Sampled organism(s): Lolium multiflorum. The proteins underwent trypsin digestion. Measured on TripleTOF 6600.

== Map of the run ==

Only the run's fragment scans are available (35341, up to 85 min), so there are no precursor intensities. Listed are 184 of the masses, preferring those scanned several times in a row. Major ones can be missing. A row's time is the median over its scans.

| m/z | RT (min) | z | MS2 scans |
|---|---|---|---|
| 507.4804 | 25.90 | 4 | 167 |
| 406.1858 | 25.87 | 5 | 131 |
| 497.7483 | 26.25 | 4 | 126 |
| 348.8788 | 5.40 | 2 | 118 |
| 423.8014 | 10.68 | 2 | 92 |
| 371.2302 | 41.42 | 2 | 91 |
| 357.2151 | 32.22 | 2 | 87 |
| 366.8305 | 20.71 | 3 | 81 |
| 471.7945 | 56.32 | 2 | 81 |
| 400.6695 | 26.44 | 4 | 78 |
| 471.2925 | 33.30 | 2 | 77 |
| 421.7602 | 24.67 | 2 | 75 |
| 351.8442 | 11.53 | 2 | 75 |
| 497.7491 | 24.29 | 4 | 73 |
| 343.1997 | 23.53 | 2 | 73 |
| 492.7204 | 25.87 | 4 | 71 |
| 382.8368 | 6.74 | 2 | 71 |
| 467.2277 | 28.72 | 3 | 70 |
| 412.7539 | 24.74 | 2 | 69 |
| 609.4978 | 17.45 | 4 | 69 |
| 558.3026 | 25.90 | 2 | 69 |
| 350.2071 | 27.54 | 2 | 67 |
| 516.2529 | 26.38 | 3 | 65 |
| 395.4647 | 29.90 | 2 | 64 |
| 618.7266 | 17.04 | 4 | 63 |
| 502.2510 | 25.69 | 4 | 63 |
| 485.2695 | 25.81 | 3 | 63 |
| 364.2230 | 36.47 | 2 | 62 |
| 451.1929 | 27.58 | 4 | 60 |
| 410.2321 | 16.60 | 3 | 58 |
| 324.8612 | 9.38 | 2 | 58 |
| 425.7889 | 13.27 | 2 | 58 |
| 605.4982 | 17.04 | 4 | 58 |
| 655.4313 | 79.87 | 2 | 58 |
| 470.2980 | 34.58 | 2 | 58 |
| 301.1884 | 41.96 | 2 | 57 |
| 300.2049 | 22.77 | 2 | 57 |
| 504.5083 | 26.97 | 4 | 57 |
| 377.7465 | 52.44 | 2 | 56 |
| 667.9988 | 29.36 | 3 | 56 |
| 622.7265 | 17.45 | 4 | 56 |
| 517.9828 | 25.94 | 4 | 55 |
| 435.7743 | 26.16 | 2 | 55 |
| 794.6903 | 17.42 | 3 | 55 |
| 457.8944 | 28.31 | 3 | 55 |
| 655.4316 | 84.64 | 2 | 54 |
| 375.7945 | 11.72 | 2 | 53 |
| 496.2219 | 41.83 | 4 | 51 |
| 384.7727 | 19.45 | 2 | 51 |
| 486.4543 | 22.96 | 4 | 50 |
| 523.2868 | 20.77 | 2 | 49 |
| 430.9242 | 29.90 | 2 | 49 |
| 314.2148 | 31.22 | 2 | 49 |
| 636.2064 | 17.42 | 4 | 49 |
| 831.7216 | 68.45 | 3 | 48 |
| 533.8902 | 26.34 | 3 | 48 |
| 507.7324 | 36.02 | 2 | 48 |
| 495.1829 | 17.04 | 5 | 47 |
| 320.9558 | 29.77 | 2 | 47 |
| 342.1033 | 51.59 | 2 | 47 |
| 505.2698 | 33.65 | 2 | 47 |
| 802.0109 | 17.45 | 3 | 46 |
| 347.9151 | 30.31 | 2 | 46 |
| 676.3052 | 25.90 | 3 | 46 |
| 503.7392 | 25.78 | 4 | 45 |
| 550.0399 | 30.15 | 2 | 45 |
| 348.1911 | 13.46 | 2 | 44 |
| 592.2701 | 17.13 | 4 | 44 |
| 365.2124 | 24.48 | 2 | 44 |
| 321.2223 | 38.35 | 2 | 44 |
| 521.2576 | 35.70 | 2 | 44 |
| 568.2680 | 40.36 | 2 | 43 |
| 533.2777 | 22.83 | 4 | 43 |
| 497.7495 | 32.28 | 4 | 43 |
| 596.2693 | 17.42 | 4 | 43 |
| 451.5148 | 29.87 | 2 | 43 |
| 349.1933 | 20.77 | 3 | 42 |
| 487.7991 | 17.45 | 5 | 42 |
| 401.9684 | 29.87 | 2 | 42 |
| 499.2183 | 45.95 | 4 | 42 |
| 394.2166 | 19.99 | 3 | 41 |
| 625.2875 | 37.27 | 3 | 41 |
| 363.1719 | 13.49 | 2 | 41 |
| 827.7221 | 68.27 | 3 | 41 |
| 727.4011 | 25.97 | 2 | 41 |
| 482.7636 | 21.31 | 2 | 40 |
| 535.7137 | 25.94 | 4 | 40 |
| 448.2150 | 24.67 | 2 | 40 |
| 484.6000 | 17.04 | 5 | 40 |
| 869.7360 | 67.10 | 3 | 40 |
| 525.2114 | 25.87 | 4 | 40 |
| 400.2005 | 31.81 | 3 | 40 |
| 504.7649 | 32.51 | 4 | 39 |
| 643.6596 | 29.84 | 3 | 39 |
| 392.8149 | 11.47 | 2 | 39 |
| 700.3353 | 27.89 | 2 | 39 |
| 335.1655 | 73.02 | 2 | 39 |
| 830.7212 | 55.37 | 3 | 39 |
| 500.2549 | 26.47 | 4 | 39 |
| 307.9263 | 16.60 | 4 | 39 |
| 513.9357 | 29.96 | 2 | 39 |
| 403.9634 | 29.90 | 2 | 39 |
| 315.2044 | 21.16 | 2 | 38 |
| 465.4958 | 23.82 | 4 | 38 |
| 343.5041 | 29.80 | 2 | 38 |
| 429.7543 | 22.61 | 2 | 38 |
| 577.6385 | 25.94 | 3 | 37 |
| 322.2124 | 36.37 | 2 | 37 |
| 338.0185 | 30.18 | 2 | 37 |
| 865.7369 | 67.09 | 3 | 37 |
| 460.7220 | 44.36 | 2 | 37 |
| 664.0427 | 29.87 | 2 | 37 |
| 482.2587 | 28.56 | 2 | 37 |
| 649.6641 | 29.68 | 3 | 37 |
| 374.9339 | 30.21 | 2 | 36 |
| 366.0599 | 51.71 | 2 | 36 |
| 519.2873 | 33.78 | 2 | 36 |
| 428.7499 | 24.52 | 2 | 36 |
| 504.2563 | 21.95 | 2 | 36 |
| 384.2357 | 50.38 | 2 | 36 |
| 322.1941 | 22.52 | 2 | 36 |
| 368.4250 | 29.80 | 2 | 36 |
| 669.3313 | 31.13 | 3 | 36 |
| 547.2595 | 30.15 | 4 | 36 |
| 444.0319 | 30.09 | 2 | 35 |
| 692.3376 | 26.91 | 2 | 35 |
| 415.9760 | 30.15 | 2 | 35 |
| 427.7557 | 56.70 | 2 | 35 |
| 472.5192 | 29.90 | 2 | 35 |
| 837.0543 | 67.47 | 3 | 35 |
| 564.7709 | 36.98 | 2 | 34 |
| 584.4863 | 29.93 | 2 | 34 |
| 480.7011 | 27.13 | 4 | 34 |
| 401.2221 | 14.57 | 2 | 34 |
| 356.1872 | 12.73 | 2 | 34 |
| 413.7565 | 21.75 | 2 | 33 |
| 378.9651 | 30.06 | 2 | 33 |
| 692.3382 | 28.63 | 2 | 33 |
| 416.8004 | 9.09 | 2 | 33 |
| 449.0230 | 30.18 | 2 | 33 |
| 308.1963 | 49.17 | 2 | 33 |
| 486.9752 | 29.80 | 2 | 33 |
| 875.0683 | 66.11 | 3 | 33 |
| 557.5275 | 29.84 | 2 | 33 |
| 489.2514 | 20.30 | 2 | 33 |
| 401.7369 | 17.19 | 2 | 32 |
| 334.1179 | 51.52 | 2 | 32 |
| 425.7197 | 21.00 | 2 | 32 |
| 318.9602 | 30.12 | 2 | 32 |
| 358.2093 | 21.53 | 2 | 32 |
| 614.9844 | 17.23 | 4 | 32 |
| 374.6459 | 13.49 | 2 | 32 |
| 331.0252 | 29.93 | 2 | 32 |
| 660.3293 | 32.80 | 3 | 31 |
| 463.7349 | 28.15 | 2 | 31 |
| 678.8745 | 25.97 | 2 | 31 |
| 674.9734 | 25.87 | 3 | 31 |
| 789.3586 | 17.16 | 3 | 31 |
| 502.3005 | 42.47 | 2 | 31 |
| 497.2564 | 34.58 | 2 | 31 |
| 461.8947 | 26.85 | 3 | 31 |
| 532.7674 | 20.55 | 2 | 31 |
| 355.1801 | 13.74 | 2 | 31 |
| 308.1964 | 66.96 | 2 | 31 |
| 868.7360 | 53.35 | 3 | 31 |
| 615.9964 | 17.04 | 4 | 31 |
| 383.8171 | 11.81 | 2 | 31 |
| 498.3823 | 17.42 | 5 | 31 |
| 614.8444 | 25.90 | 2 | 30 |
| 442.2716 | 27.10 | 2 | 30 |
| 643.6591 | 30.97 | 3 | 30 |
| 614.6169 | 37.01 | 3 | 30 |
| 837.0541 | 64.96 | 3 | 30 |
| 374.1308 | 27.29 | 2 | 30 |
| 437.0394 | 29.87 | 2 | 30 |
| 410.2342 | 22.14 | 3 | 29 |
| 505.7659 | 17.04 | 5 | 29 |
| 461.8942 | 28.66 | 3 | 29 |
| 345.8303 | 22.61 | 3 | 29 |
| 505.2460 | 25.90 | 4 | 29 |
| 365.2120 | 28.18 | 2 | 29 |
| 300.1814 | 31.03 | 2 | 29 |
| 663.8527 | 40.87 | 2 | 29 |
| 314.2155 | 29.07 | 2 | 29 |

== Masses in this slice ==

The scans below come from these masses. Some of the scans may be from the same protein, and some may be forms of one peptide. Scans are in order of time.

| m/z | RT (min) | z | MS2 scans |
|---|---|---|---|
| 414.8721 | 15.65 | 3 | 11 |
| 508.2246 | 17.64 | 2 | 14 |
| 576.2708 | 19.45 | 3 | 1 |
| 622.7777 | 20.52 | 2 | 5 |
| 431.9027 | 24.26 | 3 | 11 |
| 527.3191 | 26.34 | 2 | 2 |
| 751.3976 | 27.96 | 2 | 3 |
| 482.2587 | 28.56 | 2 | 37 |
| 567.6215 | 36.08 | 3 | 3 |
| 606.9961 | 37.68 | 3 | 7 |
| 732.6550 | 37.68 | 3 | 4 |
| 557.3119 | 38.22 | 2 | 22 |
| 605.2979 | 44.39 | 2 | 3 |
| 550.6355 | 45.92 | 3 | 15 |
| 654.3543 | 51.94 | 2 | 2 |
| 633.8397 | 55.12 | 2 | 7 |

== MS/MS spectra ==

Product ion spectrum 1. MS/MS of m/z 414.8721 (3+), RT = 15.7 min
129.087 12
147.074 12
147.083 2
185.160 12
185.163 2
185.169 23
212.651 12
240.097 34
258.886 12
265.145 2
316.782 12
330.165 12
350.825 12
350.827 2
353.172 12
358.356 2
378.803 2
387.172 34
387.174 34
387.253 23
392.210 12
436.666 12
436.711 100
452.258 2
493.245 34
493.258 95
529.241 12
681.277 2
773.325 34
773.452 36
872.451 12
Rank 1: EQLVDEHASSK
Est. probability: 99%
Labelled peaks:
129.087 12 none
147.074 12 none
147.083 2 none
185.160 12 none
185.163 2 none
185.169 23 none
212.651 12 none
240.097 34 b2-H2O
258.886 12 none
265.145 2 y5²⁺
316.782 12 none
330.165 12 none
350.825 12 none
350.827 2 none
353.172 12 b3-H2O
358.356 2 none
378.803 2 none
387.172 34 none
387.174 34 y7²⁺
387.253 23 none
392.210 12 y4
436.666 12 none
436.711 100 y8²⁺
452.258 2 b4-H2O
493.245 34 y9²⁺
493.258 95 none
529.241 12 none
681.277 2 none
773.325 34 y7
773.452 36 none
872.451 12 none

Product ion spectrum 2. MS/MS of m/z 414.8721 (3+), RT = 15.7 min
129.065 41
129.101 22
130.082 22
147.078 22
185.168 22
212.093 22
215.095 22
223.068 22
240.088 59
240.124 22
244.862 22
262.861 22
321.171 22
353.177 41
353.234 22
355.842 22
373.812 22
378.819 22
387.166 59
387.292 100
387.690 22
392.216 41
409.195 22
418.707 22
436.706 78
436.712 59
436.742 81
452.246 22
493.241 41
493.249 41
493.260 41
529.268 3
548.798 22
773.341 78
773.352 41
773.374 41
The same precursor as scan 1 and at about the same time. Shared peaks include that scan's y4, y7, y7²⁺, y8²⁺ and y9²⁺.
Rank 1: EQLVDEHASSK
Est. probability: 99%
Labelled peaks:
129.065 41 none
129.101 22 y1-H2O
130.082 22 y1-NH3
147.078 22 none
185.168 22 none
212.093 22 none
215.095 22 none
223.068 22 none
240.088 59 none
240.124 22 none
244.862 22 none
262.861 22 none
321.171 22 y3
353.177 41 b3-H2O
353.234 22 none
355.842 22 none
373.812 22 none
378.819 22 none
387.166 59 y7²⁺
387.292 100 none
387.690 22 none
392.216 41 y4
409.195 22 p-NH3³⁺
418.707 22 none
436.706 78 y8²⁺
436.712 59 none
436.742 81 none
452.246 22 b4-H2O
493.241 41 none
493.249 41 y9²⁺
493.260 41 none
529.268 3 y5
548.798 22 none
773.341 78 y7
773.352 41 none
773.374 41 none

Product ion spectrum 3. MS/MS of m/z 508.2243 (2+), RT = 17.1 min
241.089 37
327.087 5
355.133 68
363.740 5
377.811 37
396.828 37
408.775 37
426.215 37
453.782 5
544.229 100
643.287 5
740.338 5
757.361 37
Rank 1: EENVYM(+31.99)AK
Est. probability: 40%
Labelled peaks:
241.089 37 b2-H2O
327.087 5 none
355.133 68 b3-H2O
363.740 5 none
377.811 37 none
396.828 37 none
408.775 37 none
426.215 37 none
453.782 5 none
544.229 100 y4
643.287 5 y5
740.338 5 y6-NH3
757.361 37 y6

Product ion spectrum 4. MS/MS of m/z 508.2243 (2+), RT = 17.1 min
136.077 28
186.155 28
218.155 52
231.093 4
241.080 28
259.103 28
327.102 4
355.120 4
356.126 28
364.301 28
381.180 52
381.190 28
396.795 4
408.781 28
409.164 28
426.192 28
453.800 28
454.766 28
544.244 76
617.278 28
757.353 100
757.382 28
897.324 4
Rank 1: EENVYM(+31.99)AK
Est. probability: 90%
Labelled peaks:
136.077 28 imm. Y
186.155 28 none
218.155 52 y2
231.093 4 a2
241.080 28 b2-H2O
259.103 28 none
327.102 4 internal YM(+31.99)
355.120 4 b3-H2O
356.126 28 none
364.301 28 none
381.180 52 y3
381.190 28 none
396.795 4 none
408.781 28 none
409.164 28 none
426.192 28 none
453.800 28 none
454.766 28 none
544.244 76 y4
617.278 28 none
757.353 100 y6
757.382 28 none
897.324 4 none

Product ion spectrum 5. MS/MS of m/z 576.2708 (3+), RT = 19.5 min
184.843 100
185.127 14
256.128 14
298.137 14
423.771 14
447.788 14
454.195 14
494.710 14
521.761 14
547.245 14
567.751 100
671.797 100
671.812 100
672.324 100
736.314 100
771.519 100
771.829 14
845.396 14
Rank 1: SPAEPTREESVYM(+31.99)AK
Est. probability: 30%
Labelled peaks:
184.843 100 none
185.127 14 none
256.128 14 b3
298.137 14 internal PAE
423.771 14 none
447.788 14 none
454.195 14 none
494.710 14 y8²⁺
521.761 14 none
547.245 14 y14³⁺
567.751 100 none
671.797 100 none
671.812 100 y11²⁺
672.324 100 y11²⁺+i
736.314 100 y12²⁺
771.519 100 none
771.829 14 y13²⁺
845.396 14 none

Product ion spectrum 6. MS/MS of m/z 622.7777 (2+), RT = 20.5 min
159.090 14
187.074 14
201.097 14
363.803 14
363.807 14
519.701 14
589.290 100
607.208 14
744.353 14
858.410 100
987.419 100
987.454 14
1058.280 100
Rank 1: DAAENTM(+31.99)VAYK
Est. probability: 35%
Labelled peaks:
159.090 14 none
187.074 14 b2
201.097 14 none
363.803 14 none
363.807 14 none
519.701 14 none
589.290 100 none
607.208 14 none
744.353 14 y6
858.410 100 y7
987.419 100 none
987.454 14 y8
1058.280 100 none

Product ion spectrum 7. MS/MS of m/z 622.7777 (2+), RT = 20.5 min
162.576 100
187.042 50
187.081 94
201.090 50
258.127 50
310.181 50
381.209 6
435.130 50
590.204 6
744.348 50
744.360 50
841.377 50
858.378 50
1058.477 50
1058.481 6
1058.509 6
Rank 1: DAAENTM(+31.99)VAYK
Est. probability: 85%
Labelled peaks:
162.576 100 none
187.042 50 none
187.081 94 none
201.090 50 none
258.127 50 none
310.181 50 y2
381.209 6 y3
435.130 50 none
590.204 6 none
744.348 50 none
744.360 50 y6
841.377 50 y7-NH3
858.378 50 y7
1058.477 50 none
1058.481 6 y9
1058.509 6 none

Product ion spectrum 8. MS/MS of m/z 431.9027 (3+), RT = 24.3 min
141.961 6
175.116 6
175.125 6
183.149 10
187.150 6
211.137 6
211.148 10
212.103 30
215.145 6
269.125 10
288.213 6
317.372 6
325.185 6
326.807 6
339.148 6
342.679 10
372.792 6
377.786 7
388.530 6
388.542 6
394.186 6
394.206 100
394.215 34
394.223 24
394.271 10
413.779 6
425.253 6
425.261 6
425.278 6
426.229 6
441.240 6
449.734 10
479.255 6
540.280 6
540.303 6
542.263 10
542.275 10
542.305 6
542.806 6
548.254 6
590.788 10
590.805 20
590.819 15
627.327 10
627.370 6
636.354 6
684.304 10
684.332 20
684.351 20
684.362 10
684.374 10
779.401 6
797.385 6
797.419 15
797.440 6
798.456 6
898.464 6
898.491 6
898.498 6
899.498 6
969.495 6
Rank 1: LPNATLGSDHLR
Est. probability: 99%
Labelled peaks:
141.961 6 none
175.116 6 y1
175.125 6 none
183.149 10 a2
187.150 6 none
211.137 6 none
211.148 10 b2
212.103 30 none
215.145 6 none
269.125 10 none
288.213 6 y2
317.372 6 none
325.185 6 b3
326.807 6 none
339.148 6 none
342.679 10 y6²⁺
372.792 6 none
377.786 7 none
388.530 6 none
388.542 6 none
394.186 6 none
394.206 100 y11³⁺
394.215 34 none
394.223 24 none
394.271 10 none
413.779 6 none
425.253 6 none
425.261 6 y3
425.278 6 none
426.229 6 p-NH3³⁺
441.240 6 y8-NH3²⁺
449.734 10 y8²⁺
479.255 6 b5-H2O
540.280 6 y4
540.303 6 none
542.263 10 none
542.275 10 y10²⁺
542.305 6 none
542.806 6 none
548.254 6 none
590.788 10 none
590.805 20 y11²⁺
590.819 15 none
627.327 10 y5
627.370 6 none
636.354 6 none
684.304 10 none
684.332 20 none
684.351 20 y6
684.362 10 none
684.374 10 none
779.401 6 y7-H2O
797.385 6 none
797.419 15 y7
797.440 6 none
798.456 6 none
898.464 6 y8
898.491 6 none
898.498 6 none
899.498 6 none
969.495 6 y9

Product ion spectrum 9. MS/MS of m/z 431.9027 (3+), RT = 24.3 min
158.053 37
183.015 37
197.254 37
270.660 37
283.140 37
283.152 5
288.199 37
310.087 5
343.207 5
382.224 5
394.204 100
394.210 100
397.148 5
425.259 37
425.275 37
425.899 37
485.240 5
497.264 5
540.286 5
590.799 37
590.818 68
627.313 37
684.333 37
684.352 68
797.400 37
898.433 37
Same precursor as scan 8 and at about the same time. The peaks in common include scan 8's y3, y4, y5, y6, y7, y11²⁺ and y11³⁺.
Rank 1: LPNATLGSDHLR
Est. probability: 99%
Labelled peaks:
158.053 37 none
183.015 37 none
197.254 37 none
270.660 37 none
283.140 37 internal PNA
283.152 5 none
288.199 37 y2
310.087 5 none
343.207 5 none
382.224 5 none
394.204 100 y11³⁺
394.210 100 none
397.148 5 none
425.259 37 y3
425.275 37 none
425.899 37 p-H2O³⁺
485.240 5 y9²⁺
497.264 5 b5
540.286 5 y4
590.799 37 y11²⁺
590.818 68 none
627.313 37 y5
684.333 37 none
684.352 68 y6
797.400 37 y7
898.433 37 y8

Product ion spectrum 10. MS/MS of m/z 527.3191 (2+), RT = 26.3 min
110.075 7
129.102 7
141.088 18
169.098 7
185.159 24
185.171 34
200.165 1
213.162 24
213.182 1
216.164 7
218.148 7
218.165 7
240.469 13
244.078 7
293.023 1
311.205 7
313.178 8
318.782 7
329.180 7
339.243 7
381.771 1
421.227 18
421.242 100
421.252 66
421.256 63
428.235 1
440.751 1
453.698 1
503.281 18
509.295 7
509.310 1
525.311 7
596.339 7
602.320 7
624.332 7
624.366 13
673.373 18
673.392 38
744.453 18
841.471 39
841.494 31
Rank 1: LVPAAVAVDAK
Est. probability: 85%
Labelled peaks:
110.075 7 none
129.102 7 y1-H2O
141.088 18 none
169.098 7 internal PA
185.159 24 none
185.171 34 a2
200.165 1 none
213.162 24 b2
213.182 1 none
216.164 7 none
218.148 7 y2
218.165 7 none
240.469 13 none
244.078 7 none
293.023 1 none
311.205 7 none
313.178 8 none
318.782 7 none
329.180 7 none
339.243 7 none
381.771 1 none
421.227 18 none
421.242 100 y9²⁺
421.252 66 none
421.256 63 none
428.235 1 none
440.751 1 none
453.698 1 none
503.281 18 y5
509.295 7 none
509.310 1 internal PAAVAV
525.311 7 none
596.339 7 none
602.320 7 none
624.332 7 none
624.366 13 none
673.373 18 none
673.392 38 y7
744.453 18 y8
841.471 39 y9
841.494 31 none

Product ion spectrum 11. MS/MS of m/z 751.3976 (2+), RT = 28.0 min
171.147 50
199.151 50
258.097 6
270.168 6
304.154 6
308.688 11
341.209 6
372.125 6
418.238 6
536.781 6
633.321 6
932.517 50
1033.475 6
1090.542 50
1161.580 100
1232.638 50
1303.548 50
Rank 1: VVAAAGTGELTVEER
Est. probability: 99%
Labelled peaks:
171.147 50 a2
199.151 50 b2
258.097 6 none
270.168 6 none
304.154 6 y2
308.688 11 none
341.209 6 b4
372.125 6 none
418.238 6 none
536.781 6 y10-H2O²⁺
633.321 6 y5
932.517 50 none
1033.475 6 y9
1090.542 50 y10
1161.580 100 y11
1232.638 50 y12
1303.548 50 none

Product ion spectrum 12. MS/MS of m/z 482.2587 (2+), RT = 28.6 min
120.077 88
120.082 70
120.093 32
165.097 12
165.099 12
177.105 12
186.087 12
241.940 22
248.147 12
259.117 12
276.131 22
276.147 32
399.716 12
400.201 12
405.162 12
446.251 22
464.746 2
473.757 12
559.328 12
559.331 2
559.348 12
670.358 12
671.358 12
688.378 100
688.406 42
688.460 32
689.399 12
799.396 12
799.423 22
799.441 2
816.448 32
Rank 1: FQELGLEK
Est. probability: 90%
Labelled peaks:
120.077 88 none
120.082 70 imm. F
120.093 32 none
165.097 12 none
165.099 12 none
177.105 12 none
186.087 12 none
241.940 22 none
248.147 12 a2
259.117 12 b2-NH3
276.131 22 b2
276.147 32 y2
399.716 12 y7-H2O²⁺
400.201 12 y7-NH3²⁺
405.162 12 b3
446.251 22 y4
464.746 2 none
473.757 12 p-NH3²⁺
559.328 12 none
559.331 2 none
559.348 12 y5
670.358 12 b6-H2O
671.358 12 b6-NH3
688.378 100 b6
688.406 42 none
688.460 32 none
689.399 12 none
799.396 12 b7-H2O
799.423 22 y7-NH3
799.441 2 none
816.448 32 y7

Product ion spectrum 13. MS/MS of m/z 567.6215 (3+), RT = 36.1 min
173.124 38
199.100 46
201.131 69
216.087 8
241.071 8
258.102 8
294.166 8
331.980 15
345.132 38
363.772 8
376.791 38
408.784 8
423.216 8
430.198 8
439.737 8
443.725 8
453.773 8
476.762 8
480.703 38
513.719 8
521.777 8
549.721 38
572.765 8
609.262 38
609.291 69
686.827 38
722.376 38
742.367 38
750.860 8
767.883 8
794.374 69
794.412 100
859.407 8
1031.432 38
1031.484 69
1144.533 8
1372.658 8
Rank 1: ISQEVLGDHLGEEFK
Est. probability: 99%
Labelled peaks:
173.124 38 a2
199.100 46 none
201.131 69 b2
216.087 8 none
241.071 8 none
258.102 8 internal QE
294.166 8 y2
331.980 15 none
345.132 38 internal SQE
363.772 8 none
376.791 38 none
408.784 8 none
423.216 8 y3
430.198 8 y7²⁺
439.737 8 none
443.725 8 none
453.773 8 none
476.762 8 none
480.703 38 none
513.719 8 none
521.777 8 none
549.721 38 none
572.765 8 y10²⁺
609.262 38 none
609.291 69 y5
686.827 38 y12²⁺
722.376 38 y6
742.367 38 y13-NH3²⁺
750.860 8 y13²⁺
767.883 8 none
794.374 69 y14²⁺
794.412 100 none
859.407 8 y7
1031.432 38 none
1031.484 69 y9
1144.533 8 y10
1372.658 8 y12

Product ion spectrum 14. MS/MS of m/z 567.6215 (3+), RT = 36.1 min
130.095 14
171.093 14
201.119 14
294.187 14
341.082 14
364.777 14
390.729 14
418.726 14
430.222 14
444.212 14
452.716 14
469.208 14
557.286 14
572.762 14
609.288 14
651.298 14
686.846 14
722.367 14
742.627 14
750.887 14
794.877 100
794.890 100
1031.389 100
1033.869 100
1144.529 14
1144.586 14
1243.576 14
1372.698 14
Rank 1: ISQEVLGDHLGEEFK
Est. probability: 99%
Labelled peaks:
130.095 14 none
171.093 14 none
201.119 14 b2
294.187 14 y2
341.082 14 none
364.777 14 none
390.729 14 none
418.726 14 none
430.222 14 y7²⁺
444.212 14 none
452.716 14 none
469.208 14 none
557.286 14 b5
572.762 14 none
609.288 14 y5
651.298 14 none
686.846 14 y12²⁺
722.367 14 y6
742.627 14 none
750.887 14 y13²⁺
794.877 100 none
794.890 100 none
1031.389 100 none
1033.869 100 none
1144.529 14 none
1144.586 14 y10
1243.576 14 none
1372.698 14 y12

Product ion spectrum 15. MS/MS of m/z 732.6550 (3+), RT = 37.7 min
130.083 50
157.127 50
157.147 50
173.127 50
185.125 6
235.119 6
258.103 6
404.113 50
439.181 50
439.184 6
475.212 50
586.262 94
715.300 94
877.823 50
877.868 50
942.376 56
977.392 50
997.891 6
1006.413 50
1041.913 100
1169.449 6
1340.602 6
Rank 1: LAEQAERYEEM(+31.99)VEYM(+15.99)EK
Est. probability: 35%
Labelled peaks:
130.083 50 y1-NH3
157.127 50 none
157.147 50 none
173.127 50 none
185.125 6 b2
235.119 6 none
258.103 6 internal EQ
404.113 50 none
439.181 50 none
439.184 6 none
475.212 50 none
586.262 94 y4
715.300 94 y5
877.823 50 none
877.868 50 y13²⁺
942.376 56 none
977.392 50 y7
997.891 6 y15-NH3²⁺
1006.413 50 y15²⁺
1041.913 100 y16²⁺
1169.449 6 none
1340.602 6 none

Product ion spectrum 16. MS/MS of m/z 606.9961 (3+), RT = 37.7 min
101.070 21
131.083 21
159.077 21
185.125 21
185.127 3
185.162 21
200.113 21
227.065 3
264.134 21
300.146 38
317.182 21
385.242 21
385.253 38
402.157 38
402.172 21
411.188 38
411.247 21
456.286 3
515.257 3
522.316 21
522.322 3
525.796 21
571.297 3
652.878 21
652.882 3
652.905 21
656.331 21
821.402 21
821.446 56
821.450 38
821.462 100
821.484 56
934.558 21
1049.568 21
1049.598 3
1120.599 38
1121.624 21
Rank 1: SAQDIALADLPTTHPIR
Est. probability: 99%
Labelled peaks:
101.070 21 imm. Q
131.083 21 a2
159.077 21 b2
185.125 21 none
185.127 3 internal IA
185.162 21 none
200.113 21 none
227.065 3 none
264.134 21 none
300.146 38 none
317.182 21 none
385.242 21 none
385.253 38 y3
402.157 38 b4
402.172 21 none
411.188 38 none
411.247 21 y7²⁺
456.286 3 none
515.257 3 b5
522.316 21 y4
522.322 3 none
525.796 21 none
571.297 3 none
652.878 21 y12²⁺
652.882 3 none
652.905 21 none
656.331 21 none
821.402 21 none
821.446 56 none
821.450 38 none
821.462 100 y7
821.484 56 none
934.558 21 y8
1049.568 21 y9
1049.598 3 none
1120.599 38 y10
1121.624 21 none

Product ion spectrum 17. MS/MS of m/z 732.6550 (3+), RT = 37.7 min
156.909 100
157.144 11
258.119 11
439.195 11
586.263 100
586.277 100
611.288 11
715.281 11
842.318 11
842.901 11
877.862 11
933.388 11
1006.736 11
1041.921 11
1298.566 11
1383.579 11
Rank 1: LAEQAERYEEM(+31.99)VEYM(+15.99)EK
Est. probability: 35%
Labelled peaks:
156.909 100 none
157.144 11 none
258.119 11 none
439.195 11 none
586.263 100 y4
586.277 100 none
611.288 11 none
715.281 11 y5
842.318 11 y12²⁺
842.901 11 none
877.862 11 y13²⁺
933.388 11 y14-NH3²⁺
1006.736 11 none
1041.921 11 y16²⁺
1298.566 11 none
1383.579 11 none

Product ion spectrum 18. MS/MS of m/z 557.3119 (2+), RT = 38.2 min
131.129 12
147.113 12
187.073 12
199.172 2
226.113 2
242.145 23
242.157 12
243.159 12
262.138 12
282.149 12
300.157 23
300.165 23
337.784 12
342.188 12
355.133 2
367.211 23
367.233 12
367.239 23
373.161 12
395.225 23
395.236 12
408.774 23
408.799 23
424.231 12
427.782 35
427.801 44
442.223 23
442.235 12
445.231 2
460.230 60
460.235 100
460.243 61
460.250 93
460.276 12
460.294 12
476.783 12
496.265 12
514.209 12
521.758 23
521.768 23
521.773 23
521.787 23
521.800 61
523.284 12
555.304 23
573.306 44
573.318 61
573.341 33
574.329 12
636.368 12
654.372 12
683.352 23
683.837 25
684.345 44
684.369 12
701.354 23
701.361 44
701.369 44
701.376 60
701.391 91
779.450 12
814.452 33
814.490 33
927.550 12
Rank 1: EGLLQLPTDK
Est. probability: 99%
Labelled peaks:
131.129 12 none
147.113 12 y1
187.073 12 b2
199.172 2 none
226.113 2 none
242.145 23 none
242.157 12 none
243.159 12 none
262.138 12 y2
282.149 12 b3-H2O
300.157 23 b3
300.165 23 none
337.784 12 none
342.188 12 y6-H2O²⁺
355.133 2 none
367.211 23 none
367.233 12 none
367.239 23 none
373.161 12 none
395.225 23 b4-H2O
395.236 12 none
408.774 23 none
408.799 23 none
424.231 12 none
427.782 35 none
427.801 44 none
442.223 23 none
442.235 12 y4-H2O
445.231 2 none
460.230 60 none
460.235 100 none
460.243 61 y4
460.250 93 none
460.276 12 none
460.294 12 none
476.783 12 none
496.265 12 none
514.209 12 none
521.758 23 none
521.768 23 none
521.773 23 none
521.787 23 none
521.800 61 none
523.284 12 b5-H2O
555.304 23 y5-H2O
573.306 44 none
573.318 61 y5
573.341 33 none
574.329 12 y5+i
636.368 12 b6-H2O
654.372 12 b6
683.352 23 y6-H2O
683.837 25 none
684.345 44 y6-NH3
684.369 12 none
701.354 23 none
701.361 44 none
701.369 44 none
701.376 60 y6
701.391 91 none
779.450 12 none
814.452 33 y7
814.490 33 none
927.550 12 y8

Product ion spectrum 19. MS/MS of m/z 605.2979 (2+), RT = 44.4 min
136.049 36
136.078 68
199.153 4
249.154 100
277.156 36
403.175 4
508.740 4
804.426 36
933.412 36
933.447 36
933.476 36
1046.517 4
Rank 1: YLEM(+31.99)FYALK
Est. probability: 35%
Labelled peaks:
136.049 36 none
136.078 68 imm. Y
199.153 4 none
249.154 100 a2
277.156 36 b2
403.175 4 none
508.740 4 none
804.426 36 y6
933.412 36 none
933.447 36 y7
933.476 36 none
1046.517 4 y8

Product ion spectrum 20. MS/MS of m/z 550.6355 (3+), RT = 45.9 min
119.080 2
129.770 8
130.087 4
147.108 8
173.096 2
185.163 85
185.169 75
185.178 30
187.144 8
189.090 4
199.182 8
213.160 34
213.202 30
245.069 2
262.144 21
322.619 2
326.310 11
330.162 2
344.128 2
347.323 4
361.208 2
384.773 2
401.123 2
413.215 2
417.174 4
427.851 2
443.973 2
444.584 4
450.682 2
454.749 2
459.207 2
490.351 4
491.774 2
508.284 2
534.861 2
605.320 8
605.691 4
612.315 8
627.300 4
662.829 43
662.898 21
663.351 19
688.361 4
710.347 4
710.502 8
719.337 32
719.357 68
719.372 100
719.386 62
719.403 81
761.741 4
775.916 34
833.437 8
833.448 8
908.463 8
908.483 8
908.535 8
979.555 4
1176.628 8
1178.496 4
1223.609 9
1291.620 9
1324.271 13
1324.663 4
Rank 1: VLLTDEAFRPFVDK
Est. probability: 99%
Labelled peaks:
119.080 2 none
129.770 8 none
130.087 4 y1-NH3
147.108 8 y1
173.096 2 none
185.163 85 a2
185.169 75 none
185.178 30 none
187.144 8 none
189.090 4 none
199.182 8 none
213.160 34 b2
213.202 30 none
245.069 2 none
262.144 21 y2
322.619 2 none
326.310 11 none
330.162 2 internal LTD
344.128 2 none
347.323 4 none
361.208 2 y3
384.773 2 none
401.123 2 none
413.215 2 none
417.174 4 none
427.851 2 none
443.973 2 none
444.584 4 none
450.682 2 none
454.749 2 y7²⁺
459.207 2 internal LTDE
490.351 4 none
491.774 2 none
508.284 2 y4
534.861 2 none
605.320 8 y5
605.691 4 none
612.315 8 y10²⁺
627.300 4 none
662.829 43 y11²⁺
662.898 21 none
663.351 19 none
688.361 4 none
710.347 4 y12-H2O²⁺
710.502 8 none
719.337 32 none
719.357 68 none
719.372 100 y12²⁺
719.386 62 none
719.403 81 none
761.741 4 none
775.916 34 y13²⁺
833.437 8 none
833.448 8 none
908.463 8 none
908.483 8 y7
908.535 8 none
979.555 4 y8
1176.628 8 none
1178.496 4 none
1223.609 9 y10
1291.620 9 none
1324.271 13 none
1324.663 4 y11

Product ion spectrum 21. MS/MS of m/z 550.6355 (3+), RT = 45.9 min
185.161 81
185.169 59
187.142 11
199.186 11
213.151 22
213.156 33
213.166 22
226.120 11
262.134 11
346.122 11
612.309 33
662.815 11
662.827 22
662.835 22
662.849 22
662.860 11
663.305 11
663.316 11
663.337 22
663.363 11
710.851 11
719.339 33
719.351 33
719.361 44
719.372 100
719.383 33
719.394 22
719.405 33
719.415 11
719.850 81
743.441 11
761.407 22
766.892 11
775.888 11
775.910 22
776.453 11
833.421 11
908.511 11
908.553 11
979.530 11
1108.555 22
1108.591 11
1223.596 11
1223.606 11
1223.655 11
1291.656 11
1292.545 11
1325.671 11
Same precursor as scan 20 and at about the same time. Recurring here: that scan's b2, y10, y10²⁺, y11²⁺, y12²⁺ and y13²⁺.
Rank 1: VLLTDEAFRPFVDK
Est. probability: 99%
Labelled peaks:
185.161 81 a2
185.169 59 none
187.142 11 none
199.186 11 none
213.151 22 none
213.156 33 b2
213.166 22 none
226.120 11 none
262.134 11 y2
346.122 11 internal TDE
612.309 33 y10²⁺
662.815 11 none
662.827 22 y11²⁺
662.835 22 none
662.849 22 none
662.860 11 none
663.305 11 none
663.316 11 none
663.337 22 none
663.363 11 none
710.851 11 y12-NH3²⁺
719.339 33 none
719.351 33 none
719.361 44 none
719.372 100 y12²⁺
719.383 33 none
719.394 22 none
719.405 33 none
719.415 11 none
719.850 81 none
743.441 11 y6-H2O
761.407 22 y6
766.892 11 y13-H2O²⁺
775.888 11 none
775.910 22 y13²⁺
776.453 11 none
833.421 11 none
908.511 11 y7
908.553 11 none
979.530 11 y8
1108.555 22 none
1108.591 11 y9
1223.596 11 none
1223.606 11 y10
1223.655 11 none
1291.656 11 none
1292.545 11 none
1325.671 11 none

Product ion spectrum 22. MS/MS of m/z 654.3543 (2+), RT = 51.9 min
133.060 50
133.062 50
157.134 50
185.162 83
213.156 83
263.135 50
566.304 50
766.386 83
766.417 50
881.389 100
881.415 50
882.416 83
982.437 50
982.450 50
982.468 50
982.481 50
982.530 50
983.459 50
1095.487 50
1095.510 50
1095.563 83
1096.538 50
Relative to scan 20, this peptide measures about 342.19 Da lighter. The peaks in common include scan 20's b2. Shifted by that mass: that scan's y5 to 263.135 (y2 here), y7 to 566.304 (y4 here), y10 to 881.415 (y7 here), y11 to 982.468 (y8 here).
Rank 1: VLLTDEAFRPF
Est. probability: 99%
Labelled peaks:
133.060 50 none
133.062 50 none
157.134 50 none
185.162 83 a2
213.156 83 b2
263.135 50 y2
566.304 50 y4
766.386 83 y6
766.417 50 none
881.389 100 none
881.415 50 y7
882.416 83 none
982.437 50 none
982.450 50 none
982.468 50 y8
982.481 50 none
982.530 50 none
983.459 50 y8+i
1095.487 50 none
1095.510 50 none
1095.563 83 y9
1096.538 50 none

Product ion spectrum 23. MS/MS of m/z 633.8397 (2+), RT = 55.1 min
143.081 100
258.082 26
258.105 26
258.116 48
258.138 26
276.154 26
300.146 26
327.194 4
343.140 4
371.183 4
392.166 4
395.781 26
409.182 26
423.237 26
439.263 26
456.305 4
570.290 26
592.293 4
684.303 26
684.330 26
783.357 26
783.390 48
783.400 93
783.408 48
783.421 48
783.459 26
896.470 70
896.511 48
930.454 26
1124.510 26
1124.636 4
Rank 1: AADILVNFFEK
Est. probability: 99%
Labelled peaks:
143.081 100 b2
258.082 26 none
258.105 26 b3
258.116 48 none
258.138 26 y2-H2O
276.154 26 y2
300.146 26 none
327.194 4 none
343.140 4 none
371.183 4 b4
392.166 4 none
395.781 26 none
409.182 26 internal NFF
423.237 26 y3
439.263 26 none
456.305 4 none
570.290 26 y4
592.293 4 none
684.303 26 none
684.330 26 y5
783.357 26 none
783.390 48 none
783.400 93 y6
783.408 48 none
783.421 48 none
783.459 26 none
896.470 70 y7
896.511 48 none
930.454 26 none
1124.510 26 none
1124.636 4 none

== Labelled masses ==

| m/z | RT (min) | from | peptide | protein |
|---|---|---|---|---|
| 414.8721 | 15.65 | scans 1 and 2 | EQLVDEHASSK | Sucrose synthase (A0AAD8VGF0) |
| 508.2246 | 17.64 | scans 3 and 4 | EENVYM(+31.99)AK | 14-3-3 domain-containing protein (A0AAD8TJB8) |
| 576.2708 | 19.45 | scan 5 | SPAEPTREESVYM(+31.99)AK (only a guess) | a variant or close relative of 14-3-3 domain-containing protein (A0AAD8TJB8), if the peptide is right |
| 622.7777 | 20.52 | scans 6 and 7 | DAAENTM(+31.99)VAYK | 14-3-3 domain-containing protein (A0AAD8TJB8) |
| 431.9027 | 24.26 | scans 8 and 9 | LPNATLGSDHLR | L-ascorbate peroxidase (A0AAD8T926) |
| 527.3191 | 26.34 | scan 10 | LVPAAVAVDAK | 14-3-3 domain-containing protein (A0AAD8VJX1) |
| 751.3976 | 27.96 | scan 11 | VVAAAGTGELTVEER | 14-3-3 domain-containing protein (A0AAD8VJX1) |
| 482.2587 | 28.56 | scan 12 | FQELGLEK | Sucrose synthase (A0AAD8VGF0) |
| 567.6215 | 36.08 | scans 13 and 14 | ISQEVLGDHLGEEFK | 40S ribosomal protein S6 (A0AAD8WB15) |
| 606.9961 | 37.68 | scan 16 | SAQDIALADLPTTHPIR | a variant or close relative of 14-3-3 domain-containing protein (A0AAD8TJB8) |
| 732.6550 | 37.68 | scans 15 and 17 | LAEQAERYEEM(+31.99)VEYM(+15.99)EK (only a guess) | a variant or close relative of 14-3-3 domain-containing protein (A0AAD8TJB8), if the peptide is right |
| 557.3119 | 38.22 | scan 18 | EGLLQLPTDK | L-ascorbate peroxidase (A0AAD8T926) |
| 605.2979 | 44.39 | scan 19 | YLEM(+31.99)FYALK (only a guess) | Sucrose synthase (A0AAD8VGF0), if the peptide is right |
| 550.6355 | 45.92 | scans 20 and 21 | VLLTDEAFRPFVDK | L-ascorbate peroxidase (A0AAD8T926) |
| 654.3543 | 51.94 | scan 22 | VLLTDEAFRPF | L-ascorbate peroxidase (A0AAD8T926) |
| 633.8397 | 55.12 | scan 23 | AADILVNFFEK | Sucrose synthase (A0AAD8VGF0) |

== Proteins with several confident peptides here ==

- Scans 1, 2, 12 and 23: 3 peptides of Sucrose synthase (QYE76_027488, A0AAD8VGF0). These scans cover residues 117-127, 228-235 and 715-725 of its 808 residues. Scan 19 may belong here too.
- Scans 4, 7 and 16: 3 peptides of 14-3-3 domain-containing protein (QYE76_044434, A0AAD8TJB8) or of its close relatives. Scans 3, 5, 6, 15 and 17 may belong here too.
- Scans 8, 9, 18, 20, 21 and 22: 4 peptides of L-ascorbate peroxidase (QYE76_038501, A0AAD8T926). These scans cover residues 132-143 and 201-224 of its 256 residues.
- Scans 10 and 11: 2 peptides of 14-3-3 domain-containing protein (QYE76_031041, A0AAD8VJX1). These scans cover residues 34-48 and 114-124 of its 259 residues.